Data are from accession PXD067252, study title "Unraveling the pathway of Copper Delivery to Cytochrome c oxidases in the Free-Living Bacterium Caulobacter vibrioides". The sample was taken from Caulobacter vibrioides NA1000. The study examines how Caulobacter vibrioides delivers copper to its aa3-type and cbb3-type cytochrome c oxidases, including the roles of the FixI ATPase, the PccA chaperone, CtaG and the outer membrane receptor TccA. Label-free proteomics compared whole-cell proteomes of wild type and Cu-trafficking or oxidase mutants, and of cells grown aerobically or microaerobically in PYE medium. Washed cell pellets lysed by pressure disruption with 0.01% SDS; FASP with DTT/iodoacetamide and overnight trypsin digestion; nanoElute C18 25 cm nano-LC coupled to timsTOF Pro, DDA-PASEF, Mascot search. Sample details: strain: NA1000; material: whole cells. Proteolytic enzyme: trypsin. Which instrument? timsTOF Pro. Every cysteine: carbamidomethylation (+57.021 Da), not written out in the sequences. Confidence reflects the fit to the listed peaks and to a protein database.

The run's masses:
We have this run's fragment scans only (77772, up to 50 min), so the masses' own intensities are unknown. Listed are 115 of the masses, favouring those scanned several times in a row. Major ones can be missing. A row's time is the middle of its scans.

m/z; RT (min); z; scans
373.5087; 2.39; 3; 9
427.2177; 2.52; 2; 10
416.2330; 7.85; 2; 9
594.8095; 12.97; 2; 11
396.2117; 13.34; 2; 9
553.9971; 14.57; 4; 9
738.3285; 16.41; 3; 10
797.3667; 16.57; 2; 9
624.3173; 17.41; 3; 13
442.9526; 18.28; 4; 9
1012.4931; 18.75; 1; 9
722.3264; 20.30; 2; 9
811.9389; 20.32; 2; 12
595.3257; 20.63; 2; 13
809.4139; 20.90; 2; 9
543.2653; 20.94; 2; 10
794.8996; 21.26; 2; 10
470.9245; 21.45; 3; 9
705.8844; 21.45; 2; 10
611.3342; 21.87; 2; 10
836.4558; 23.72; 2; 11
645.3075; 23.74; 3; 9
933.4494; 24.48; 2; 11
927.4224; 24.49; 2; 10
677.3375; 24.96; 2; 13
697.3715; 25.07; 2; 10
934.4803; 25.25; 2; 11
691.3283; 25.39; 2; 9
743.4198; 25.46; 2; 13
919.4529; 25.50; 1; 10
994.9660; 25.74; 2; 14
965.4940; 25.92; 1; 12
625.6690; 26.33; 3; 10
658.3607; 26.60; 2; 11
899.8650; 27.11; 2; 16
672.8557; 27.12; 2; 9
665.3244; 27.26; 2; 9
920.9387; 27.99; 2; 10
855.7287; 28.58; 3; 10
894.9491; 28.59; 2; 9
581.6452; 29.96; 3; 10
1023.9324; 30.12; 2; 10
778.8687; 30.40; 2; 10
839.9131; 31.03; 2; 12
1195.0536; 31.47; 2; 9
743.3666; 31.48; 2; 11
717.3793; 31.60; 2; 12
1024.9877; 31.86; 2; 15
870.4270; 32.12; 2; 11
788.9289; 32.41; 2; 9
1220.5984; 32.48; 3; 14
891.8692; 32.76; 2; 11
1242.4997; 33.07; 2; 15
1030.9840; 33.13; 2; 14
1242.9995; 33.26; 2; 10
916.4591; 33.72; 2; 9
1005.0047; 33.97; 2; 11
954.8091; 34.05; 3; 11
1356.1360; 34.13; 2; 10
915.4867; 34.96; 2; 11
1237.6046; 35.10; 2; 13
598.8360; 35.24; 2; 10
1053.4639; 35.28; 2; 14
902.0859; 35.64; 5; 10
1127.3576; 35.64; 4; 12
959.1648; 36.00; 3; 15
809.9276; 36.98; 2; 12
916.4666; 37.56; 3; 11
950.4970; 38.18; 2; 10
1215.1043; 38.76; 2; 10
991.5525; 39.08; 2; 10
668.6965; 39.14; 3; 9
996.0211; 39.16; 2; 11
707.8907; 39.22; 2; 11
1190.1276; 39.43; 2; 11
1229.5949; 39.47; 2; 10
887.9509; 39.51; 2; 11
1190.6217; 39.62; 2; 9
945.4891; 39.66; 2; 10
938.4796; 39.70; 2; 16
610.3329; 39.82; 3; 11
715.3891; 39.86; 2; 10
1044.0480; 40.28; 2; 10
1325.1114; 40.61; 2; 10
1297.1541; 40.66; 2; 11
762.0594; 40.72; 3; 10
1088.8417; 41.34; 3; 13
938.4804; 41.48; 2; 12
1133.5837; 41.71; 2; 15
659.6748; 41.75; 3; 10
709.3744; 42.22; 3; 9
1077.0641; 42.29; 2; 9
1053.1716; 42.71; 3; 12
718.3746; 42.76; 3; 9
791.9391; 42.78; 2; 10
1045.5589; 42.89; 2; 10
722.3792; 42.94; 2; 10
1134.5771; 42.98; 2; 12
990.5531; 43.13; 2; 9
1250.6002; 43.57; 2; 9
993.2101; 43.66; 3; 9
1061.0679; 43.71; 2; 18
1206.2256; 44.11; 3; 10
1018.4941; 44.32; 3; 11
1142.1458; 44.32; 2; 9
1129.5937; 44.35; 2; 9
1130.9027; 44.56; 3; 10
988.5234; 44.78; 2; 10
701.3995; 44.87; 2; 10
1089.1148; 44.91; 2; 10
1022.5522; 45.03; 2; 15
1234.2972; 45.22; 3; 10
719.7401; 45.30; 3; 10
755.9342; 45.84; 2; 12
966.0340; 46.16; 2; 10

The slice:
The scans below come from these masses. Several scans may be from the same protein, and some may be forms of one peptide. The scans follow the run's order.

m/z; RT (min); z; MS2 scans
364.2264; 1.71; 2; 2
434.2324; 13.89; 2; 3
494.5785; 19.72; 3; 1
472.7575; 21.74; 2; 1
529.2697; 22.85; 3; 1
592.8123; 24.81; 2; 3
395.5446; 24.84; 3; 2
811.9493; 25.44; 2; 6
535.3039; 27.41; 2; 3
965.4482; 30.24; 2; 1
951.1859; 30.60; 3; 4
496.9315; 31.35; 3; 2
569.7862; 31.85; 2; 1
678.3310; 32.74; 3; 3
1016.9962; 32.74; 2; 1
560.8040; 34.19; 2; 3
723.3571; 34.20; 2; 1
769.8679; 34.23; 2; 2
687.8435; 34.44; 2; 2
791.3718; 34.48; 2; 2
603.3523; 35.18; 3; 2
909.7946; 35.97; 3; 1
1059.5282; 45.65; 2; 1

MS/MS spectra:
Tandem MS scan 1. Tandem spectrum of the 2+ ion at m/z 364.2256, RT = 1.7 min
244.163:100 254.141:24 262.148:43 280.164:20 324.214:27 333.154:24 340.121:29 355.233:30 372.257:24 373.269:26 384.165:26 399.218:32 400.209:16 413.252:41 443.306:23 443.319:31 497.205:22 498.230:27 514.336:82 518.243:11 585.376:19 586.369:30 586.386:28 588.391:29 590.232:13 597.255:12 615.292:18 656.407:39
Candidate: AAAAAKPK, 98%
Peak identities:
244.163 100 y2
254.141 24 ?
262.148 43 ?
280.164 20 ?
324.214 27 ?
333.154 24 ?
340.121 29 ?
355.233 30 y3-NH3
372.257 24 y3
373.269 26 ?
384.165 26 ?
399.218 32 ?
400.209 16 ?
413.252 41 ?
443.306 23 y4
443.319 31 ?
497.205 22 ?
498.230 27 ?
514.336 82 y5
518.243 11 ?
585.376 19 y6
586.369 30 ?
586.386 28 ?
588.391 29 ?
590.232 13 ?
597.255 12 ?
615.292 18 ?
656.407 39 y7

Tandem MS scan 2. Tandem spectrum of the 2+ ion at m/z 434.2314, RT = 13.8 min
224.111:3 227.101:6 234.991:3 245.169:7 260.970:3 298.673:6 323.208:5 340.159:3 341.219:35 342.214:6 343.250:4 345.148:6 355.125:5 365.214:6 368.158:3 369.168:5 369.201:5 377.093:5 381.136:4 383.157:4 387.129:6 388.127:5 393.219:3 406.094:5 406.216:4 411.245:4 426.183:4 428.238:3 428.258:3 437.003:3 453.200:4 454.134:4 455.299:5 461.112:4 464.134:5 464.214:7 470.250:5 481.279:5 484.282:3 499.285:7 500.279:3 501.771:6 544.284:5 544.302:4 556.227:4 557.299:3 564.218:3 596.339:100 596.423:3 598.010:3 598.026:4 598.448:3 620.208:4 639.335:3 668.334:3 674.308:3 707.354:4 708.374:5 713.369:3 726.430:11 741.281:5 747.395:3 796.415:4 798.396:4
Candidate: AAEPASPPK, 99%
Peak identities:
224.111 3 ?
227.101 6 ?
234.991 3 ?
245.169 7 ?
260.970 3 ?
298.673 6 y6^2
323.208 5 y3-H2O
340.159 3 ?
341.219 35 y3
342.214 6 ?
343.250 4 ?
345.148 6 ?
355.125 5 ?
365.214 6 ?
368.158 3 ?
369.168 5 ?
369.201 5 ?
377.093 5 ?
381.136 4 ?
383.157 4 ?
387.129 6 ?
388.127 5 ?
393.219 3 ?
406.094 5 ?
406.216 4 ?
411.245 4 ?
426.183 4 ?
428.238 3 ?
428.258 3 y4
437.003 3 ?
453.200 4 ?
454.134 4 ?
455.299 5 ?
461.112 4 ?
464.134 5 ?
464.214 7 ?
470.250 5 ?
481.279 5 y5-H2O
484.282 3 ?
499.285 7 y5
500.279 3 ?
501.771 6 ?
544.284 5 ?
544.302 4 ?
556.227 4 ?
557.299 3 ?
564.218 3 ?
596.339 100 y6
596.423 3 ?
598.010 3 ?
598.026 4 ?
598.448 3 ?
620.208 4 ?
639.335 3 ?
668.334 3 ?
674.308 3 ?
707.354 4 ?
708.374 5 ?
713.369 3 ?
726.430 11 ?
741.281 5 ?
747.395 3 ?
796.415 4 y8
798.396 4 ?

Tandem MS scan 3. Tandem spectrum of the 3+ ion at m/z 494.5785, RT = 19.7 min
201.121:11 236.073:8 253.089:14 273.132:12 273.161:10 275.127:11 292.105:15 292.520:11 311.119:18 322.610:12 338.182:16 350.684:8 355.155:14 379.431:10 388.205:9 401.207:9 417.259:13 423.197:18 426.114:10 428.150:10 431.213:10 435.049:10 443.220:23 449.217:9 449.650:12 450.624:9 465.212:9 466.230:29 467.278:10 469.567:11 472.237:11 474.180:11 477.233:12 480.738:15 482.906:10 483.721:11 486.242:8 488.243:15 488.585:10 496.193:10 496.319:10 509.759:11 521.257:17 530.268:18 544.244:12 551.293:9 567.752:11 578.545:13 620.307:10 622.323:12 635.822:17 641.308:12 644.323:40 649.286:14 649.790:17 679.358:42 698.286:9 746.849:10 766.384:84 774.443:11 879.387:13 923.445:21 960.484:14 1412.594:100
Candidate: GHDLVGHSGGVAGYR, 99%
Peak identities:
201.121 11 ?
236.073 8 ?
253.089 14 ?
273.132 12 ?
273.161 10 ?
275.127 11 ?
292.105 15 b3-H2O
292.520 11 ?
311.119 18 ?
322.610 12 ?
338.182 16 y2
350.684 8 ?
355.155 14 ?
379.431 10 ?
388.205 9 ?
401.207 9 ?
417.259 13 ?
423.197 18 b4
426.114 10 ?
428.150 10 ?
431.213 10 ?
435.049 10 ?
443.220 23 y9-H2O^2
449.217 9 y4-NH3
449.650 12 ?
450.624 9 ?
465.212 9 ?
466.230 29 ?
467.278 10 ?
469.567 11 ?
472.237 11 ?
474.180 11 ?
477.233 12 ?
480.738 15 y10^2
482.906 10 ?
483.721 11 ?
486.242 8 ?
488.243 15 ?
488.585 10 ?
496.193 10 ?
496.319 10 ?
509.759 11 ?
521.257 17 y11-H2O^2
530.268 18 y11^2
544.244 12 ?
551.293 9 ?
567.752 11 ?
578.545 13 ?
620.307 10 ?
622.323 12 y6
635.822 17 ?
641.308 12 ?
644.323 40 y13^2
649.286 14 ?
649.790 17 ?
679.358 42 y7
698.286 9 ?
746.849 10 ?
766.384 84 y8
774.443 11 ?
879.387 13 ?
923.445 21 ?
960.484 14 ?
1412.594 100 ?

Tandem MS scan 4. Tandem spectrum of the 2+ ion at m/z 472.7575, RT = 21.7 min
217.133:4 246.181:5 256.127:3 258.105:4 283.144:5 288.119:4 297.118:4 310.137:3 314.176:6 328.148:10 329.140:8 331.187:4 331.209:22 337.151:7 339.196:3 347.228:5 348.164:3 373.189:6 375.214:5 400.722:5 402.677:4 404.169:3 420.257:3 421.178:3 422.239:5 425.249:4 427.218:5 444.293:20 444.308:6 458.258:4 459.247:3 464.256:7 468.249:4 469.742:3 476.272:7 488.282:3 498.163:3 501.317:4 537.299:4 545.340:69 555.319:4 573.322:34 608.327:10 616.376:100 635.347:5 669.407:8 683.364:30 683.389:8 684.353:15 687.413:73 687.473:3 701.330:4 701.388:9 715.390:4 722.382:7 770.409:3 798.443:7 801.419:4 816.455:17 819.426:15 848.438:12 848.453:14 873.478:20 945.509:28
Candidate: AGEAATLVGR, 90%
Peak identities:
217.133 4 ?
246.181 5 ?
256.127 3 ?
258.105 4 b3
283.144 5 ?
288.119 4 ?
297.118 4 ?
310.137 3 ?
314.176 6 ?
328.148 10 ?
329.140 8 ?
331.187 4 ?
331.209 22 y3
337.151 7 ?
339.196 3 ?
347.228 5 ?
348.164 3 ?
373.189 6 ?
375.214 5 ?
400.722 5 ?
402.677 4 ?
404.169 3 ?
420.257 3 ?
421.178 3 ?
422.239 5 ?
425.249 4 ?
427.218 5 ?
444.293 20 y4
444.308 6 ?
458.258 4 ?
459.247 3 ?
464.256 7 ?
468.249 4 ?
469.742 3 ?
476.272 7 ?
488.282 3 ?
498.163 3 ?
501.317 4 ?
537.299 4 ?
545.340 69 y5
555.319 4 ?
573.322 34 ?
608.327 10 ?
616.376 100 y6
635.347 5 ?
669.407 8 y7-H2O
683.364 30 ?
683.389 8 ?
684.353 15 ?
687.413 73 y7
687.473 3 ?
701.330 4 ?
701.388 9 ?
715.390 4 ?
722.382 7 ?
770.409 3 b9
798.443 7 y8-H2O
801.419 4 ?
816.455 17 y8
819.426 15 ?
848.438 12 ?
848.453 14 ?
873.478 20 y9
945.509 28 ?

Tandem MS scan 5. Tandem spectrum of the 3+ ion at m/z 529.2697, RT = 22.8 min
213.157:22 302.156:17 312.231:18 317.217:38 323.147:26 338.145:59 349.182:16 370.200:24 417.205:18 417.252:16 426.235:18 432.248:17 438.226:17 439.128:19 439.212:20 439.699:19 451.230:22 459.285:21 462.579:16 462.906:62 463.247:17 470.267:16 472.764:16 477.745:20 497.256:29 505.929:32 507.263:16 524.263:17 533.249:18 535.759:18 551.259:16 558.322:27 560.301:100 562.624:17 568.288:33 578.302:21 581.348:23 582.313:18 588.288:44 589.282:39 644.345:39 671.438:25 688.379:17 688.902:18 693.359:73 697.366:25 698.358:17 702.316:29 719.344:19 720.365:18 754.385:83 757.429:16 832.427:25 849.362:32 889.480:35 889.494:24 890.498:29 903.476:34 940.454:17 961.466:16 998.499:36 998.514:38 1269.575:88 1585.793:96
Candidate: AEHLHMLGHQDGLK, 99%
Peak identities:
213.157 22 ?
302.156 17 int(MLG)
312.231 18 ?
317.217 38 y3
323.147 26 int(GHQ)
338.145 59 b3
349.182 16 y6^2
370.200 24 ?
417.205 18 ?
417.252 16 ?
426.235 18 ?
432.248 17 y4
438.226 17 ?
439.128 19 ?
439.212 20 int(HMLG)
439.699 19 ?
451.230 22 b4
459.285 21 ?
462.579 16 ?
462.906 62 ?
463.247 17 ?
470.267 16 ?
472.764 16 ?
477.745 20 ?
497.256 29 ?
505.929 32 ?
507.263 16 ?
524.263 17 ?
533.249 18 ?
535.759 18 ?
551.259 16 ?
558.322 27 ?
560.301 100 y5
562.624 17 ?
568.288 33 y10^2
578.302 21 ?
581.348 23 ?
582.313 18 ?
588.288 44 b5
589.282 39 ?
644.345 39 ?
671.438 25 ?
688.379 17 ?
688.902 18 ?
693.359 73 y12^2
697.366 25 y6
698.358 17 ?
702.316 29 ?
719.344 19 ?
720.365 18 ?
754.385 83 y7
757.429 16 ?
832.427 25 b7
849.362 32 ?
889.480 35 ?
889.494 24 ?
890.498 29 ?
903.476 34 ?
940.454 17 ?
961.466 16 ?
998.499 36 ?
998.514 38 y9
1269.575 88 b11
1585.793 96 parent

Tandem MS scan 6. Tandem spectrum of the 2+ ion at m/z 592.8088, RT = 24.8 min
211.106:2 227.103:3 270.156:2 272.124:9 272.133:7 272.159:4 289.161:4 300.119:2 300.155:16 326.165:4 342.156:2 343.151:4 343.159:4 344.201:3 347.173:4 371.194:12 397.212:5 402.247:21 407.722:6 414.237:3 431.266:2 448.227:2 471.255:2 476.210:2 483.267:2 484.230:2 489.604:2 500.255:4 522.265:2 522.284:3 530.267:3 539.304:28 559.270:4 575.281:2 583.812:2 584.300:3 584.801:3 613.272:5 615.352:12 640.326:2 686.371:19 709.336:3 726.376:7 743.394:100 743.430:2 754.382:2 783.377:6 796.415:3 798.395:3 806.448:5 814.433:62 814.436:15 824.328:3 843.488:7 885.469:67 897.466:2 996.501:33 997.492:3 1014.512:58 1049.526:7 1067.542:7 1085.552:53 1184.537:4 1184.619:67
Candidate: VAEAAGFHLNR, 90%
Peak identities:
211.106 2 ?
227.103 3 ?
270.156 2 ?
272.124 9 int(AEA)
272.133 7 y2-NH3
272.159 4 a3
289.161 4 y2
300.119 2 ?
300.155 16 b3
326.165 4 ?
342.156 2 int(GFH)
343.151 4 ?
343.159 4 int(AEAA)
344.201 3 ?
347.173 4 int(AAGF)
371.194 12 b4
397.212 5 ?
402.247 21 y3
407.722 6 y7^2
414.237 3 ?
431.266 2 ?
448.227 2 ?
471.255 2 ?
476.210 2 ?
483.267 2 ?
484.230 2 ?
489.604 2 ?
500.255 4 ?
522.265 2 ?
522.284 3 y4-NH3
530.267 3 ?
539.304 28 y4
559.270 4 ?
575.281 2 ?
583.812 2 parent-H2O^2
584.300 3 parent-NH3^2
584.801 3 parent-NH3^2+i
613.272 5 ?
615.352 12 ?
640.326 2 ?
686.371 19 y5
709.336 3 ?
726.376 7 y6-NH3
743.394 100 y6
743.430 2 ?
754.382 2 ?
783.377 6 b8
796.415 3 ?
798.395 3 ?
806.448 5 ?
814.433 62 y7
814.436 15 ?
824.328 3 ?
843.488 7 ?
885.469 67 y8
897.466 2 ?
996.501 33 y9-H2O
997.492 3 y9-NH3
1014.512 58 y9
1049.526 7 ?
1067.542 7 y10-H2O
1085.552 53 y10
1184.537 4 ?
1184.619 67 parent

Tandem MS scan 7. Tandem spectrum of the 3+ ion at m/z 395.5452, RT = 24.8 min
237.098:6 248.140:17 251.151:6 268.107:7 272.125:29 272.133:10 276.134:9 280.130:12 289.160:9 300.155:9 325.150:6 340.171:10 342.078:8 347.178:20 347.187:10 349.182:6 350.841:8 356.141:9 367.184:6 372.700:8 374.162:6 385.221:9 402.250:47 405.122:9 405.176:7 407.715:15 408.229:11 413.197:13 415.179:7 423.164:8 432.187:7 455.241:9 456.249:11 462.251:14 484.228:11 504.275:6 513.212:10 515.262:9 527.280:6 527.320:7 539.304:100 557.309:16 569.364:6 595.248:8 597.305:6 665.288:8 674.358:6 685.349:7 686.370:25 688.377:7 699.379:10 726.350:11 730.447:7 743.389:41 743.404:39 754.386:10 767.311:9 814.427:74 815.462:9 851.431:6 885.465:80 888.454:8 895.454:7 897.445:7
The same neutral mass as scan 6, at another charge and at about the same time. The peaks in common include scan 6's y2, y3, y4, y5, y6, y7, y7^2 and y8.
Candidate: VAEAAGFHLNR, 99%
Peak identities:
237.098 6 ?
248.140 17 ?
251.151 6 int(HL)
268.107 7 ?
272.125 29 int(AEA)
272.133 10 y2-NH3
276.134 9 int(AGF)
280.130 12 ?
289.160 9 y2
300.155 9 b3
325.150 6 ?
340.171 10 ?
342.078 8 ?
347.178 20 ?
347.187 10 ?
349.182 6 ?
350.841 8 ?
356.141 9 ?
367.184 6 ?
372.700 8 ?
374.162 6 ?
385.221 9 y3-NH3
402.250 47 y3
405.122 9 ?
405.176 7 ?
407.715 15 y7^2
408.229 11 ?
413.197 13 ?
415.179 7 ?
423.164 8 ?
432.187 7 ?
455.241 9 int(GFHL)
456.249 11 ?
462.251 14 ?
484.228 11 ?
504.275 6 ?
513.212 10 ?
515.262 9 ?
527.280 6 ?
527.320 7 ?
539.304 100 y4
557.309 16 ?
569.364 6 ?
595.248 8 ?
597.305 6 ?
665.288 8 ?
674.358 6 ?
685.349 7 ?
686.370 25 y5
688.377 7 ?
699.379 10 ?
726.350 11 ?
730.447 7 ?
743.389 41 y6
743.404 39 ?
754.386 10 ?
767.311 9 ?
814.427 74 y7
815.462 9 ?
851.431 6 ?
885.465 80 y8
888.454 8 ?
895.454 7 ?
897.445 7 ?

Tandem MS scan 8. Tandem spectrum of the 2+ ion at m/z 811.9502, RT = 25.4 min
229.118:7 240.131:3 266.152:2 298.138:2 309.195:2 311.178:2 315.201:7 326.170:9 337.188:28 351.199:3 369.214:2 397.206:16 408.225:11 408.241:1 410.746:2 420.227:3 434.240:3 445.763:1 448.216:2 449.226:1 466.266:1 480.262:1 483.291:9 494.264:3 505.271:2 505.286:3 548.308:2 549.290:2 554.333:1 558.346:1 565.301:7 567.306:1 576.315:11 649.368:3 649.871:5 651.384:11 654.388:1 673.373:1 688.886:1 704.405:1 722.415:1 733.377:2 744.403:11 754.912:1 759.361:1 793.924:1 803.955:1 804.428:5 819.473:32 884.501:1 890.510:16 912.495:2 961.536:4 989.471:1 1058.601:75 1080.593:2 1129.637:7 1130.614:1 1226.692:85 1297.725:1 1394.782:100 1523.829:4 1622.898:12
Candidate: VEPAPAPAAPAPAPAPAK, 99%
Peak identities:
229.118 7 b2
240.131 3 ?
266.152 2 int(PAP)
298.138 2 int(EPA)
309.195 2 ?
311.178 2 ?
315.201 7 y3
326.170 9 b3
337.188 28 int(PAPA)
351.199 3 ?
369.214 2 y4-NH3
397.206 16 b4
408.225 11 int(PAPAA)
408.241 1 ?
410.746 2 ?
420.227 3 ?
434.240 3 int(PAPAP)
445.763 1 y10^2
448.216 2 ?
449.226 1 ?
466.266 1 y5-NH3
480.262 1 ?
483.291 9 y5
494.264 3 b5
505.271 2 ?
505.286 3 ?
548.308 2 ?
549.290 2 ?
554.333 1 y6
558.346 1 ?
565.301 7 b6
567.306 1 ?
576.315 11 ?
649.368 3 y15^2
649.871 5 y15^2+i
651.384 11 y7
654.388 1 ?
673.373 1 ?
688.886 1 ?
704.405 1 ?
722.415 1 y8
733.377 2 b8
744.403 11 ?
754.912 1 ?
759.361 1 ?
793.924 1 ?
803.955 1 ?
804.428 5 b9
819.473 32 y9
884.501 1 ?
890.510 16 y10
912.495 2 ?
961.536 4 y11
989.471 1 ?
1058.601 75 y12
1080.593 2 ?
1129.637 7 y13
1130.614 1 ?
1226.692 85 y14
1297.725 1 y15
1394.782 100 y16
1523.829 4 y17
1622.898 12 parent

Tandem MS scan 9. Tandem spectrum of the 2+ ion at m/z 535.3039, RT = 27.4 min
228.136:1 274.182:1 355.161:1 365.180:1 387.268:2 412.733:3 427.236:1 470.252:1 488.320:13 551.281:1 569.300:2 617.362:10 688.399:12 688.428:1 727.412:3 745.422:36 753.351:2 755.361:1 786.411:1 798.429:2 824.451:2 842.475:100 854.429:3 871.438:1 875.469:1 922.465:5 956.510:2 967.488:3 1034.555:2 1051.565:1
Candidate: LNPGAETLVR, 99%
Peak identities:
228.136 1 b2
274.182 1 ?
355.161 1 int(PGAE)
365.180 1 b4-NH3
387.268 2 y3
412.733 3 y8-H2O^2
427.236 1 ?
470.252 1 y9-NH3^2
488.320 13 y4
551.281 1 ?
569.300 2 ?
617.362 10 y5
688.399 12 y6
688.428 1 ?
727.412 3 y7-H2O
745.422 36 y7
753.351 2 ?
755.361 1 ?
786.411 1 ?
798.429 2 ?
824.451 2 ?
842.475 100 y8
854.429 3 ?
871.438 1 ?
875.469 1 ?
922.465 5 ?
956.510 2 y9
967.488 3 ?
1034.555 2 ?
1051.565 1 ?

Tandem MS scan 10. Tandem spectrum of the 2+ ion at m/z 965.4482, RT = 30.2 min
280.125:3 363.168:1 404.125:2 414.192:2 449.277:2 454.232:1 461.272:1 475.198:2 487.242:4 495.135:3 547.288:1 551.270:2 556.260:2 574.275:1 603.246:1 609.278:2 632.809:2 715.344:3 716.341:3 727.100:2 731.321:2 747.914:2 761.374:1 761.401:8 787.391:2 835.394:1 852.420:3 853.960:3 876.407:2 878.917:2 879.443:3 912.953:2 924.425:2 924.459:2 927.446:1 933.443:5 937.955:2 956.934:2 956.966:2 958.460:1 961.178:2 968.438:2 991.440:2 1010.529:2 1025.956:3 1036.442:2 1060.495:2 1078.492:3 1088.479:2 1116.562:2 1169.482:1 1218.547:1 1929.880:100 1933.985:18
Candidate: no peptide assigned

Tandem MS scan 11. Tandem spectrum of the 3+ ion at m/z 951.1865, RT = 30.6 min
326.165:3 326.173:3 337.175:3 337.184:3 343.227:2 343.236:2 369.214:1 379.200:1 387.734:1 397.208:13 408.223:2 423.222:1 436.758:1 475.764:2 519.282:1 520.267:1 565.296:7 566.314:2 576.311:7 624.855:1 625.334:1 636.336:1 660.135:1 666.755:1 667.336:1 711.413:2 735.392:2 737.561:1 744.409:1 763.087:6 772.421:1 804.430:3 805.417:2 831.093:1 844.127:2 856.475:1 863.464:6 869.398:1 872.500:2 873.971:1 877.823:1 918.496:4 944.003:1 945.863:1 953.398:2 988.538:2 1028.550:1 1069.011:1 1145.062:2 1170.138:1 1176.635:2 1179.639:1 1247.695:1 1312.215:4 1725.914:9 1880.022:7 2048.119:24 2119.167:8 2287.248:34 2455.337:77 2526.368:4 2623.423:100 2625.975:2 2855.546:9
Relative to scan 8, this peptide measures about 1228.65 Da heavier. Shared peaks include scan 8's b3, b4, b6 and b9. Shifted by that mass: scan 8's y7 to 1880.022 (y20 here), y9 to 2048.119 (y22 here), y10 to 2119.167 (y23 here), y12 to 2287.248 (y25 here), y14 to 2455.337 (y27 here).
Candidate: VEPAPAPAAPAPAPAPAKAPEPAAAAPEPVK, 90%
Peak identities:
326.165 3 ?
326.173 3 b3
337.175 3 ?
337.184 3 ?
343.227 2 ?
343.236 2 y3
369.214 1 a4
379.200 1 b4-H2O
387.734 1 ?
397.208 13 b4
408.223 2 int(PAPAA)
423.222 1 int(PEPV)
436.758 1 ?
475.764 2 y10^2
519.282 1 ?
520.267 1 ?
565.296 7 b6
566.314 2 ?
576.311 7 ?
624.855 1 ?
625.334 1 ?
636.336 1 ?
660.135 1 ?
666.755 1 ?
667.336 1 ?
711.413 2 y7
735.392 2 ?
737.561 1 ?
744.409 1 ?
763.087 6 ?
772.421 1 y16^2
804.430 3 b9
805.417 2 ?
831.093 1 ?
844.127 2 ?
856.475 1 y18^2
863.464 6 ?
869.398 1 ?
872.500 2 ?
873.971 1 ?
877.823 1 ?
918.496 4 ?
944.003 1 ?
945.863 1 ?
953.398 2 ?
988.538 2 ?
1028.550 1 ?
1069.011 1 ?
1145.062 2 ?
1170.138 1 ?
1176.635 2 y12
1179.639 1 y26^2
1247.695 1 ?
1312.215 4 y29^2
1725.914 9 ?
1880.022 7 y20
2048.119 24 y22
2119.167 8 y23
2287.248 34 y25
2455.337 77 y27
2526.368 4 y28
2623.423 100 y29
2625.975 2 ?
2855.546 9 ?

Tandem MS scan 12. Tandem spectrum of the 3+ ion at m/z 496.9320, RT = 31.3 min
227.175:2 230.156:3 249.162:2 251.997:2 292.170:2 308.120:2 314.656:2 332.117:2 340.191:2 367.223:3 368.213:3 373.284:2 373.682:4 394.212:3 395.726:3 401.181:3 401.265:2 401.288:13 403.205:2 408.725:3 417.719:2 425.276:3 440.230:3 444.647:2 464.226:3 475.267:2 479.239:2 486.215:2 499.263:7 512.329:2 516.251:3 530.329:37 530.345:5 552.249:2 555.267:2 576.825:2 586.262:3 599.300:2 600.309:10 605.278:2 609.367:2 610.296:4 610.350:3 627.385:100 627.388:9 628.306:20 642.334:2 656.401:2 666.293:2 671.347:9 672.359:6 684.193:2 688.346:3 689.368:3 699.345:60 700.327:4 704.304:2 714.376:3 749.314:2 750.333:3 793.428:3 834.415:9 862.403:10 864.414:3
Candidate: LNRDEAYPELLR, 99%
Peak identities:
227.175 2 int(LL)
230.156 3 ?
249.162 2 ?
251.997 2 ?
292.170 2 ?
308.120 2 ?
314.656 2 b5^2
332.117 2 ?
340.191 2 ?
367.223 3 ?
368.213 3 ?
373.284 2 ?
373.682 4 ?
394.212 3 ?
395.726 3 y6^2
401.181 3 int(RDE)
401.265 2 ?
401.288 13 y3
403.205 2 ?
408.725 3 ?
417.719 2 ?
425.276 3 ?
440.230 3 ?
444.647 2 ?
464.226 3 ?
475.267 2 ?
479.239 2 ?
486.215 2 ?
499.263 7 b4
512.329 2 ?
516.251 3 ?
530.329 37 y4
530.345 5 ?
552.249 2 ?
555.267 2 ?
576.825 2 ?
586.262 3 ?
599.300 2 ?
600.309 10 a5
605.278 2 ?
609.367 2 y5-H2O
610.296 4 b5-H2O
610.350 3 y5-NH3
627.385 100 y5
627.388 9 ?
628.306 20 b5
642.334 2 ?
656.401 2 ?
666.293 2 ?
671.347 9 a6
672.359 6 ?
684.193 2 ?
688.346 3 y11^2
689.368 3 ?
699.345 60 b6
700.327 4 ?
704.304 2 ?
714.376 3 ?
749.314 2 ?
750.333 3 ?
793.428 3 ?
834.415 9 a7
862.403 10 b7
864.414 3 ?

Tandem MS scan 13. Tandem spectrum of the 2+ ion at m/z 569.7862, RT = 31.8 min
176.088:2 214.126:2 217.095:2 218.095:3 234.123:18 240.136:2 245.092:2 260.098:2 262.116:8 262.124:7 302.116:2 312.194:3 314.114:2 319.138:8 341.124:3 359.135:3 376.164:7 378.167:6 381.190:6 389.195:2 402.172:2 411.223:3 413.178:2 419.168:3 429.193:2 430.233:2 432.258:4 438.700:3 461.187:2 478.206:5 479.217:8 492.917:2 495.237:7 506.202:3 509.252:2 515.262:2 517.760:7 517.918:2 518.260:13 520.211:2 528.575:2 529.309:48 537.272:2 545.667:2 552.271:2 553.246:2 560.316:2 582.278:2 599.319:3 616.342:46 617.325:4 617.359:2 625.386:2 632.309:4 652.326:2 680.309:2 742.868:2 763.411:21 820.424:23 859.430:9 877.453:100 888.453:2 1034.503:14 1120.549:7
Candidate: NFGGFSPSVAR, 99%
Peak identities:
176.088 2 ?
214.126 2 ?
217.095 2 ?
218.095 3 ?
234.123 18 a2
240.136 2 ?
245.092 2 b2-NH3
260.098 2 ?
262.116 8 b2
262.124 7 ?
302.116 2 b3-NH3
312.194 3 ?
314.114 2 ?
319.138 8 b3
341.124 3 ?
359.135 3 b4-NH3
376.164 7 b4
378.167 6 ?
381.190 6 ?
389.195 2 ?
402.172 2 ?
411.223 3 ?
413.178 2 ?
419.168 3 ?
429.193 2 ?
430.233 2 ?
432.258 4 y4
438.700 3 ?
461.187 2 ?
478.206 5 ?
479.217 8 ?
492.917 2 ?
495.237 7 ?
506.202 3 b5-NH3
509.252 2 ?
515.262 2 ?
517.760 7 ?
517.918 2 ?
518.260 13 ?
520.211 2 ?
528.575 2 ?
529.309 48 y5
537.272 2 ?
545.667 2 ?
552.271 2 ?
553.246 2 ?
560.316 2 ?
582.278 2 ?
599.319 3 y6-NH3
616.342 46 y6
617.325 4 ?
617.359 2 ?
625.386 2 ?
632.309 4 ?
652.326 2 ?
680.309 2 ?
742.868 2 ?
763.411 21 y7
820.424 23 y8
859.430 9 y9-H2O
877.453 100 y9
888.453 2 ?
1034.503 14 ?
1120.549 7 ?

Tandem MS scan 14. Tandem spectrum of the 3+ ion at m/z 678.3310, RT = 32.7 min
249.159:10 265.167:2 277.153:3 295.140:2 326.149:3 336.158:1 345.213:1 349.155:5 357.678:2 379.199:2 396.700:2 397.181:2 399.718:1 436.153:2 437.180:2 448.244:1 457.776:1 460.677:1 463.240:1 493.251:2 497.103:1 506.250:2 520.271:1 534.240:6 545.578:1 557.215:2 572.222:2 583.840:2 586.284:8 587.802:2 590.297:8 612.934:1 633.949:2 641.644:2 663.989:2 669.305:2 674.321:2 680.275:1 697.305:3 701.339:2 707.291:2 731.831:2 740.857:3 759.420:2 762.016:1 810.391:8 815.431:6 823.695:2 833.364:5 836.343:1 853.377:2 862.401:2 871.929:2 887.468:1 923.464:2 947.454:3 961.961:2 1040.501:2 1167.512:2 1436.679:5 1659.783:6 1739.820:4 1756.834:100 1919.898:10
Candidate: IYPNNAHYLIDEPNTMK, 99%
Peak identities:
249.159 10 a2
265.167 2 ?
277.153 3 b2
295.140 2 ?
326.149 3 int(PNN)
336.158 1 ?
345.213 1 ?
349.155 5 ?
357.678 2 ?
379.199 2 y3
396.700 2 ?
397.181 2 int(PNNA)
399.718 1 ?
436.153 2 ?
437.180 2 ?
448.244 1 ?
457.776 1 ?
460.677 1 ?
463.240 1 ?
493.251 2 ?
497.103 1 ?
506.250 2 ?
520.271 1 ?
534.240 6 int(PNNAH)
545.578 1 ?
557.215 2 ?
572.222 2 ?
583.840 2 ?
586.284 8 y15^3
587.802 2 ?
590.297 8 y5
612.934 1 ?
633.949 2 ?
641.644 2 ?
663.989 2 ?
669.305 2 ?
674.321 2 ?
680.275 1 ?
697.305 3 int(PNNAHY)
701.339 2 ?
707.291 2 ?
731.831 2 ?
740.857 3 ?
759.420 2 ?
762.016 1 ?
810.391 8 b7
815.431 6 ?
823.695 2 ?
833.364 5 ?
836.343 1 ?
853.377 2 ?
862.401 2 ?
871.929 2 ?
887.468 1 ?
923.464 2 ?
947.454 3 y8
961.961 2 ?
1040.501 2 ?
1167.512 2 ?
1436.679 5 ?
1659.783 6 y14
1739.820 4 y15-NH3
1756.834 100 y15
1919.898 10 y16

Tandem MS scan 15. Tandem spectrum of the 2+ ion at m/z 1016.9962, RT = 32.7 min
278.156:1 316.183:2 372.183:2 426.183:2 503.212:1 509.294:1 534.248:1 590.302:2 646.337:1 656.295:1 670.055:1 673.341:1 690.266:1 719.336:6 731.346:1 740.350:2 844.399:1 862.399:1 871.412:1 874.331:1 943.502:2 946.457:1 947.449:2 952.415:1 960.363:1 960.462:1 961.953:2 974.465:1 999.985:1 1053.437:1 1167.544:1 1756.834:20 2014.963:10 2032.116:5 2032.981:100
The same neutral mass as scan 14, at another charge and at about the same time. Recurring here: that scan's y5, y8 and y15.
Candidate: IYPNNAHYLIDEPNTMK, 90%
Peak identities:
278.156 1 y2
316.183 2 ?
372.183 2 ?
426.183 2 ?
503.212 1 ?
509.294 1 ?
534.248 1 ?
590.302 2 y5
646.337 1 ?
656.295 1 b6-NH3
670.055 1 ?
673.341 1 b6
690.266 1 ?
719.336 6 y6
731.346 1 ?
740.350 2 ?
844.399 1 ?
862.399 1 ?
871.412 1 ?
874.331 1 ?
943.502 2 ?
946.457 1 ?
947.449 2 y8
952.415 1 ?
960.363 1 ?
960.462 1 y16^2
961.953 2 ?
974.465 1 ?
999.985 1 ?
1053.437 1 ?
1167.544 1 ?
1756.834 20 y15
2014.963 10 ?
2032.116 5 ?
2032.981 100 ?

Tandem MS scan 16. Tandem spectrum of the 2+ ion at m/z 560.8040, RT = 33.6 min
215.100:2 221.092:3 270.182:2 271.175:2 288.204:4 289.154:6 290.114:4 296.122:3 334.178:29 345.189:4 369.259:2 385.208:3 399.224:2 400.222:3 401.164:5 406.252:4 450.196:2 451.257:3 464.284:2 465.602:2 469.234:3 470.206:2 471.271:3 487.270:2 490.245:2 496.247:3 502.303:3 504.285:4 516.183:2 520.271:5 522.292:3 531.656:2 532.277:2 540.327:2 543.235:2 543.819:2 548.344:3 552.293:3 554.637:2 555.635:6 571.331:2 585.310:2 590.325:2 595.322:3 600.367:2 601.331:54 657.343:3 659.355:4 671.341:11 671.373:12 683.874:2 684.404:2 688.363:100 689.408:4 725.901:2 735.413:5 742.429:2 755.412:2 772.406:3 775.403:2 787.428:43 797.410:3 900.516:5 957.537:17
Candidate: YGLVSPSELR, 99%
Peak identities:
215.100 2 ?
221.092 3 b2
270.182 2 int(GLV)
271.175 2 y2-NH3
288.204 4 y2
289.154 6 ?
290.114 4 ?
296.122 3 ?
334.178 29 b3
345.189 4 ?
369.259 2 ?
385.208 3 y7-H2O^2
399.224 2 ?
400.222 3 y3-NH3
401.164 5 int(SPSE)
406.252 4 ?
450.196 2 ?
451.257 3 ?
464.284 2 ?
465.602 2 ?
469.234 3 ?
470.206 2 ?
471.271 3 ?
487.270 2 ?
490.245 2 ?
496.247 3 ?
502.303 3 ?
504.285 4 y4
516.183 2 ?
520.271 5 b5
522.292 3 ?
531.656 2 ?
532.277 2 ?
540.327 2 ?
543.235 2 ?
543.819 2 ?
548.344 3 ?
552.293 3 parent-NH3^2
554.637 2 ?
555.635 6 ?
571.331 2 ?
585.310 2 ?
590.325 2 ?
595.322 3 ?
600.367 2 ?
601.331 54 y5
657.343 3 ?
659.355 4 ?
671.341 11 y6-NH3
671.373 12 ?
683.874 2 ?
684.404 2 ?
688.363 100 y6
689.408 4 ?
725.901 2 ?
735.413 5 ?
742.429 2 ?
755.412 2 ?
772.406 3 ?
775.403 2 ?
787.428 43 y7
797.410 3 ?
900.516 5 y8
957.537 17 y9

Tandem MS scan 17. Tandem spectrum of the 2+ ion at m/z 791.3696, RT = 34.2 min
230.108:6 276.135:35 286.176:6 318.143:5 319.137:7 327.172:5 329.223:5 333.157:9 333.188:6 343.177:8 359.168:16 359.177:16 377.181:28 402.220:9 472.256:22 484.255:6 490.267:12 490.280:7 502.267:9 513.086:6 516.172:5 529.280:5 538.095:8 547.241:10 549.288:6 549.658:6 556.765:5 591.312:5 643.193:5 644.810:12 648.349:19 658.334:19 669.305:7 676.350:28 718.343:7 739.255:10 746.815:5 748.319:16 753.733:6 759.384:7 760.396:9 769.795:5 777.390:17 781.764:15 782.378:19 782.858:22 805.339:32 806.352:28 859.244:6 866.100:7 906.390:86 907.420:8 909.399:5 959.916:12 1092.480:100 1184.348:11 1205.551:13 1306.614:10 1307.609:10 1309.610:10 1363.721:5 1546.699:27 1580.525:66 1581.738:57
Candidate: FQTLWTGGNEDSAR, 99%
Peak identities:
230.108 6 ?
276.135 35 b2
286.176 6 ?
318.143 5 ?
319.137 7 ?
327.172 5 ?
329.223 5 ?
333.157 9 ?
333.188 6 y3
343.177 8 ?
359.168 16 b3-H2O
359.177 16 ?
377.181 28 b3
402.220 9 ?
472.256 22 b4-H2O
484.255 6 ?
490.267 12 b4
490.280 7 ?
502.267 9 int(TLWT)
513.086 6 ?
516.172 5 ?
529.280 5 int(QTLW)
538.095 8 ?
547.241 10 ?
549.288 6 ?
549.658 6 ?
556.765 5 ?
591.312 5 ?
643.193 5 ?
644.810 12 y12-H2O^2
648.349 19 a5
658.334 19 b5-H2O
669.305 7 ?
676.350 28 b5
718.343 7 ?
739.255 10 ?
746.815 5 ?
748.319 16 y7
753.733 6 ?
759.384 7 b6-H2O
760.396 9 ?
769.795 5 ?
777.390 17 b6
781.764 15 ?
782.378 19 parent-H2O^2
782.858 22 parent-NH3^2
805.339 32 y8
806.352 28 ?
859.244 6 ?
866.100 7 ?
906.390 86 y9
907.420 8 ?
909.399 5 ?
959.916 12 ?
1092.480 100 y10
1184.348 11 ?
1205.551 13 y11
1306.614 10 y12
1307.609 10 y12+i
1309.610 10 ?
1363.721 5 ?
1546.699 27 ?
1580.525 66 ?
1581.738 57 parent

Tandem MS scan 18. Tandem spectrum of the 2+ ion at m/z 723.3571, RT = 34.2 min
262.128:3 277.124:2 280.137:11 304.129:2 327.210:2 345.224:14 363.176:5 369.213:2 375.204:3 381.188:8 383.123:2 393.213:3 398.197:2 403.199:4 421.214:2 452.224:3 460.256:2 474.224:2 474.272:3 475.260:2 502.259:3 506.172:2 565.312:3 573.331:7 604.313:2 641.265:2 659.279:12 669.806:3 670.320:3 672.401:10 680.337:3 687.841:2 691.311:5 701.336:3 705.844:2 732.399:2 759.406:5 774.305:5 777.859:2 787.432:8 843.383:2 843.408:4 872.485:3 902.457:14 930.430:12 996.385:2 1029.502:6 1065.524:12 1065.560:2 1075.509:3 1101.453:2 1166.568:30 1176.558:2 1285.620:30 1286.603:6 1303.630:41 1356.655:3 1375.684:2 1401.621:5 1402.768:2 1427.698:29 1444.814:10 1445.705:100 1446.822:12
Candidate: AAHTYDDVLDGLR, 99%
Peak identities:
262.128 3 b3-H2O
277.124 2 ?
280.137 11 b3
304.129 2 ?
327.210 2 ?
345.224 14 y3
363.176 5 b4-H2O
369.213 2 ?
375.204 3 ?
381.188 8 b4
383.123 2 ?
393.213 3 ?
398.197 2 ?
403.199 4 ?
421.214 2 ?
452.224 3 ?
460.256 2 y4
474.224 2 ?
474.272 3 ?
475.260 2 ?
502.259 3 ?
506.172 2 ?
565.312 3 ?
573.331 7 y5
604.313 2 ?
641.265 2 b6-H2O
659.279 12 b6
669.806 3 ?
670.320 3 ?
672.401 10 y6
680.337 3 ?
687.841 2 y12^2
691.311 5 ?
701.336 3 ?
705.844 2 ?
732.399 2 ?
759.406 5 ?
774.305 5 b7
777.859 2 ?
787.432 8 y7
843.383 2 ?
843.408 4 ?
872.485 3 ?
902.457 14 y8
930.430 12 ?
996.385 2 ?
1029.502 6 ?
1065.524 12 y9
1065.560 2 ?
1075.509 3 ?
1101.453 2 ?
1166.568 30 y10
1176.558 2 ?
1285.620 30 y11-H2O
1286.603 6 y11-NH3
1303.630 41 y11
1356.655 3 y12-H2O
1375.684 2 ?
1401.621 5 ?
1402.768 2 ?
1427.698 29 ?
1444.814 10 ?
1445.705 100 parent
1446.822 12 ?

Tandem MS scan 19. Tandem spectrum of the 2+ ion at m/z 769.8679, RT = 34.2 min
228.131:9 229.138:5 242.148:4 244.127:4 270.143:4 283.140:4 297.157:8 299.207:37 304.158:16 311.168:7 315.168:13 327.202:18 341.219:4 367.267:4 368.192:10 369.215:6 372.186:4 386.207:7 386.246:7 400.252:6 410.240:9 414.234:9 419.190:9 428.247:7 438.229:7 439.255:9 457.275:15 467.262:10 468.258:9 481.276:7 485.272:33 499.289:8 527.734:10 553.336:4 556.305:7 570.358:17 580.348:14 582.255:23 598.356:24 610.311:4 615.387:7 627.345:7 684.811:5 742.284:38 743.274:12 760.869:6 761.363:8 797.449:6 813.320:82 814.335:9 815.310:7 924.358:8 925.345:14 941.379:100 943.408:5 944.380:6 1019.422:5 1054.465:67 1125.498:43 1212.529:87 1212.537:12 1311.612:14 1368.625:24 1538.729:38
Candidate: GLGVSALQACYDER, 99%
Peak identities:
228.131 9 b3
229.138 5 ?
242.148 4 int(LQ)
244.127 4 int(GVS)
270.143 4 ?
283.140 4 ?
297.157 8 ?
299.207 37 a4
304.158 16 y2
311.168 7 ?
315.168 13 int(GVSA)
327.202 18 b4
341.219 4 ?
367.267 4 ?
368.192 10 ?
369.215 6 ?
372.186 4 ?
386.207 7 ?
386.246 7 ?
400.252 6 ?
410.240 9 ?
414.234 9 b5
419.190 9 y3
428.247 7 ?
438.229 7 ?
439.255 9 ?
457.275 15 a6
467.262 10 b6-H2O
468.258 9 ?
481.276 7 ?
485.272 33 b6
499.289 8 ?
527.734 10 y8^2
553.336 4 ?
556.305 7 ?
570.358 17 a7
580.348 14 b7-H2O
582.255 23 y4
598.356 24 b7
610.311 4 ?
615.387 7 ?
627.345 7 ?
684.811 5 y12^2
742.284 38 y5
743.274 12 ?
760.869 6 parent-H2O^2
761.363 8 parent-NH3^2
797.449 6 b9
813.320 82 y6
814.335 9 ?
815.310 7 ?
924.358 8 y7-NH3
925.345 14 ?
941.379 100 y7
943.408 5 ?
944.380 6 ?
1019.422 5 ?
1054.465 67 y8
1125.498 43 y9
1212.529 87 y10
1212.537 12 ?
1311.612 14 y11
1368.625 24 y12
1538.729 38 parent

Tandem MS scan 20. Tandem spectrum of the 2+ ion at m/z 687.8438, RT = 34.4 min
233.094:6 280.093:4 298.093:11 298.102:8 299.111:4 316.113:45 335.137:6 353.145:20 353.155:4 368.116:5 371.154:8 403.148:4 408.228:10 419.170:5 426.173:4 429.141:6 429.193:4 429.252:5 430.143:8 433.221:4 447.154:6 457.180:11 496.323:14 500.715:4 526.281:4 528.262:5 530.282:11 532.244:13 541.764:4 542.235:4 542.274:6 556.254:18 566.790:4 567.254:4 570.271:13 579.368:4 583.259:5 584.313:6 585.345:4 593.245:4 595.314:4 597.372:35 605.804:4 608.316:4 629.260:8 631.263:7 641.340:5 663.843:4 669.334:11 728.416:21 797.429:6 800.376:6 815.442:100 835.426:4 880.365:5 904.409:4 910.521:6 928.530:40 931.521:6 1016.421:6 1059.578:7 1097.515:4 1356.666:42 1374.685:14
Candidate: EGEMLSMTHVLK, 99%
Peak identities:
233.094 6 int(MT)
280.093 4 ?
298.093 11 ?
298.102 8 b3-H2O
299.111 4 ?
316.113 45 b3
335.137 6 ?
353.145 20 ?
353.155 4 ?
368.116 5 ?
371.154 8 ?
403.148 4 ?
408.228 10 y7^2
419.170 5 ?
426.173 4 ?
429.141 6 b4-H2O
429.193 4 ?
429.252 5 ?
430.143 8 ?
433.221 4 ?
447.154 6 b4
457.180 11 ?
496.323 14 y4
500.715 4 ?
526.281 4 ?
528.262 5 ?
530.282 11 y9^2
532.244 13 ?
541.764 4 ?
542.235 4 b5-H2O
542.274 6 ?
556.254 18 ?
566.790 4 ?
567.254 4 ?
570.271 13 ?
579.368 4 y5-H2O
583.259 5 ?
584.313 6 ?
585.345 4 ?
593.245 4 ?
595.314 4 ?
597.372 35 y5
605.804 4 ?
608.316 4 ?
629.260 8 b6-H2O
631.263 7 ?
641.340 5 ?
663.843 4 ?
669.334 11 ?
728.416 21 y6
797.429 6 y7-H2O
800.376 6 ?
815.442 100 y7
835.426 4 ?
880.365 5 ?
904.409 4 ?
910.521 6 y8-H2O
928.530 40 y8
931.521 6 ?
1016.421 6 b9
1059.578 7 y9
1097.515 4 ?
1356.666 42 ?
1374.685 14 ?

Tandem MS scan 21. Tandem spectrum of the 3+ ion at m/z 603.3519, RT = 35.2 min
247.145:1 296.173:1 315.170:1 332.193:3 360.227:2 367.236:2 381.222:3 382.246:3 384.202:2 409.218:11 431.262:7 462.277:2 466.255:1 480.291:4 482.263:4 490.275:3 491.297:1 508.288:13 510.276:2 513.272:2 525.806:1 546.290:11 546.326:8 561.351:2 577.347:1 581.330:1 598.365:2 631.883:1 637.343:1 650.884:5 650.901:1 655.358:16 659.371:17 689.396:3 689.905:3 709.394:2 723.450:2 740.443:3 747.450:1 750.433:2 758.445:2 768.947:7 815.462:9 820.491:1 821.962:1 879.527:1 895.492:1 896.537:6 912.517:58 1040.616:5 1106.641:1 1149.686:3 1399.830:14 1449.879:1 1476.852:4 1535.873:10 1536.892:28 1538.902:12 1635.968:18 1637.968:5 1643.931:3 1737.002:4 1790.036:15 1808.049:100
Candidate: ATVHVFLKPGVLDVQGK, 99%
Peak identities:
247.145 1 int(VF)
296.173 1 ?
315.170 1 y3-NH3
332.193 3 y3
360.227 2 int(VFL)
367.236 2 int(PGVL)
381.222 3 a4
382.246 3 int(KPGV)
384.202 2 int(HVF)
409.218 11 b4
431.262 7 y4
462.277 2 ?
466.255 1 ?
480.291 4 a5
482.263 4 int(PGVLD)
490.275 3 b5-H2O
491.297 1 ?
508.288 13 b5
510.276 2 ?
513.272 2 ?
525.806 1 b10^2
546.290 11 y5
546.326 8 ?
561.351 2 ?
577.347 1 y11^2
581.330 1 int(PGVLDV)
598.365 2 ?
631.883 1 b12^2
637.343 1 b6-H2O
650.884 5 y12^2
650.901 1 ?
655.358 16 b6
659.371 17 y6
689.396 3 b13^2
689.905 3 ?
709.394 2 ?
723.450 2 ?
740.443 3 y7-H2O
747.450 1 ?
750.433 2 b7-H2O
758.445 2 y7
768.947 7 y14^2
815.462 9 y8
820.491 1 ?
821.962 1 ?
879.527 1 ?
895.492 1 y9-NH3
896.537 6 b8
912.517 58 y9
1040.616 5 y10
1106.641 1 ?
1149.686 3 b11
1399.830 14 y13
1449.879 1 ?
1476.852 4 b14
1535.873 10 ?
1536.892 28 y14
1538.902 12 ?
1635.968 18 y15
1637.968 5 ?
1643.931 3 b16-H2O
1737.002 4 y16
1790.036 15 ?
1808.049 100 parent

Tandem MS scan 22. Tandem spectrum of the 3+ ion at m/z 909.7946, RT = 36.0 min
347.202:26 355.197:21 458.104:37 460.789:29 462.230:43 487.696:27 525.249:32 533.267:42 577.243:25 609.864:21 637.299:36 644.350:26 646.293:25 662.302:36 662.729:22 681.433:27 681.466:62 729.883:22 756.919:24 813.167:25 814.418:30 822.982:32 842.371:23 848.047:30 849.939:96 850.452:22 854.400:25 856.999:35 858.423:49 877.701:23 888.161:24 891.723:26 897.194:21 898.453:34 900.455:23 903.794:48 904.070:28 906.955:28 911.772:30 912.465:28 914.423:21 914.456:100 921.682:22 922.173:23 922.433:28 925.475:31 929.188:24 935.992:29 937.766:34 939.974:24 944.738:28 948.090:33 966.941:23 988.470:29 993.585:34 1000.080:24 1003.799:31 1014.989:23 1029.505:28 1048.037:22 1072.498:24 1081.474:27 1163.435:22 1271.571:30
Candidate: AVAGLLRPAAGSTAFEDANGPVEADTAR, 90%
Peak identities:
347.202 26 y3
355.197 21 ?
458.104 37 ?
460.789 29 b10^2
462.230 43 y4
487.696 27 ?
525.249 32 ?
533.267 42 y5
577.243 25 ?
609.864 21 ?
637.299 36 ?
644.350 26 ?
646.293 25 ?
662.302 36 y6
662.729 22 ?
681.433 27 b7
681.466 62 ?
729.883 22 ?
756.919 24 b16^2
813.167 25 ?
814.418 30 b17^2
822.982 32 ?
842.371 23 ?
848.047 30 ?
849.939 96 b18^2
850.452 22 ?
854.400 25 ?
856.999 35 ?
858.423 49 y8
877.701 23 ?
888.161 24 ?
891.723 26 ?
897.194 21 ?
898.453 34 b19-NH3^2
900.455 23 ?
903.794 48 parent-H2O^3
904.070 28 ?
906.955 28 b19^2
911.772 30 ?
912.465 28 ?
914.423 21 ?
914.456 100 ?
921.682 22 ?
922.173 23 ?
922.433 28 ?
925.475 31 ?
929.188 24 ?
935.992 29 ?
937.766 34 ?
939.974 24 ?
944.738 28 ?
948.090 33 ?
966.941 23 y20-NH3^2
988.470 29 ?
993.585 34 ?
1000.080 24 ?
1003.799 31 ?
1014.989 23 ?
1029.505 28 y10
1048.037 22 ?
1072.498 24 ?
1081.474 27 ?
1163.435 22 ?
1271.571 30 ?

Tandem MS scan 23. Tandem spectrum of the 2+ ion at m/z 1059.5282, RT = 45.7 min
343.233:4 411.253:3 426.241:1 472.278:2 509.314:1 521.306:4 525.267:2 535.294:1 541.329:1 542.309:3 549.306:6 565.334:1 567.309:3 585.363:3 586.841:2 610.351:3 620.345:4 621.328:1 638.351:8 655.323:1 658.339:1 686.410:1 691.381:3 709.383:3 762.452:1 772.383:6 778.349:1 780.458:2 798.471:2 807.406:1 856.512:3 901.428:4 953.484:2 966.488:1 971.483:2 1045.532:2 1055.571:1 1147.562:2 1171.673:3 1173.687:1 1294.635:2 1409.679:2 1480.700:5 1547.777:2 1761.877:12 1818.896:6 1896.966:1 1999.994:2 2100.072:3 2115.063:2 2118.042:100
Candidate: EGLGPLAADFFVEGGDAEPVK, 99%
Peak identities:
343.233 4 y3
411.253 3 ?
426.241 1 ?
472.278 2 y4
509.314 1 ?
521.306 4 ?
525.267 2 ?
535.294 1 ?
541.329 1 ?
542.309 3 ?
549.306 6 b6-H2O
565.334 1 ?
567.309 3 b6
585.363 3 ?
586.841 2 ?
610.351 3 ?
620.345 4 b7-H2O
621.328 1 ?
638.351 8 b7
655.323 1 ?
658.339 1 y6
686.410 1 ?
691.381 3 b8-H2O
709.383 3 b8
762.452 1 ?
772.383 6 y8
778.349 1 ?
780.458 2 ?
798.471 2 ?
807.406 1 ?
856.512 3 ?
901.428 4 y9
953.484 2 b10-H2O
966.488 1 y19^2
971.483 2 b10
1045.532 2 ?
1055.571 1 ?
1147.562 2 y11
1171.673 3 ?
1173.687 1 ?
1294.635 2 y12
1409.679 2 y13
1480.700 5 y14
1547.777 2 ?
1761.877 12 y17
1818.896 6 y18
1896.966 1 ?
1999.994 2 ?
2100.072 3 ?
2115.063 2 ?
2118.042 100 parent

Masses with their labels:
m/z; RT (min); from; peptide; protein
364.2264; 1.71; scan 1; AAAAAKPK; fzeB
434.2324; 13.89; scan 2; AAEPASPPK; fzeB
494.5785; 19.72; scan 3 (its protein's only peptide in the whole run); GHDLVGHSGGVAGYR; Penicillin-binding protein (A0A0H3C880) (rests on one peptide)
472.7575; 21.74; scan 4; AGEAATLVGR; ccmA
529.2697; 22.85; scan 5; AEHLHMLGHQDGLK; ccmA
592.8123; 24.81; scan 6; VAEAAGFHLNR; Phosphoserine phosphatase (A0A0H3C974)
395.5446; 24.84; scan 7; VAEAAGFHLNR; Phosphoserine phosphatase (A0A0H3C974)
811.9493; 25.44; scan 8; VEPAPAPAAPAPAPAPAK; fzeB
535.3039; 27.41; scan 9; LNPGAETLVR; Phosphoserine phosphatase (A0A0H3C974)
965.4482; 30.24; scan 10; unassigned; -
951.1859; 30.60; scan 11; VEPAPAPAAPAPAPAPAKAPEPAAAAPEPVK; fzeB
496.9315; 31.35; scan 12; LNRDEAYPELLR; Phosphoesterase (A0A0H3C7I9)
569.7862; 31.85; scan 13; NFGGFSPSVAR; Phosphoesterase (A0A0H3C7I9)
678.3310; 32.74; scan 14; IYPNNAHYLIDEPNTMK; fzeB
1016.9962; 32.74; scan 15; IYPNNAHYLIDEPNTMK; fzeB
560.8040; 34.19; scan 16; YGLVSPSELR; Phosphoesterase (A0A0H3C7I9)
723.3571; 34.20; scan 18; AAHTYDDVLDGLR; Phosphoesterase (A0A0H3C7I9)
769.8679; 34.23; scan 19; GLGVSALQACYDER; Phosphoserine phosphatase (A0A0H3C974)
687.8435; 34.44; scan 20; EGEMLSMTHVLK; Phosphoesterase (A0A0H3C7I9)
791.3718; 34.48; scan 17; FQTLWTGGNEDSAR; ccmA
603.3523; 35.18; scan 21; ATVHVFLKPGVLDVQGK; purS
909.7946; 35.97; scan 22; AVAGLLRPAAGSTAFEDANGPVEADTAR; ccmA
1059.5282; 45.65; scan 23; EGLGPLAADFFVEGGDAEPVK; Phosphoserine phosphatase (A0A0H3C974)

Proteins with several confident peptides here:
- Scans 1, 2, 8, 11, 14 and 15: 5 peptides of Esterase lipase family protein FzeB (fzeB, A0A0H3CDE1). These scans cover residues 229-245, 265-304 and 361-368 of its 438 residues.
- Scans 4, 5, 17 and 22: 4 peptides of Cytochrome c biogenesis ATP-binding export protein CcmA (ccmA, Q9A298). These scans cover residues 29-38, 49-90 and 101-114 of its 204 residues.
- Scans 6, 7, 9, 19 and 23: 4 peptides of Phosphoserine phosphatase (CCNA_02182, A0A0H3C974). These scans cover residues 37-57, 134-147, 150-159 and 182-192 of its 292 residues.
- Scans 12, 13, 16, 18 and 20: 5 peptides of Phosphoesterase (CCNA_01190, A0A0H3C7I9). These scans cover residues 124-135, 229-238, 338-350, 403-413 and 450-461 of its 509 residues.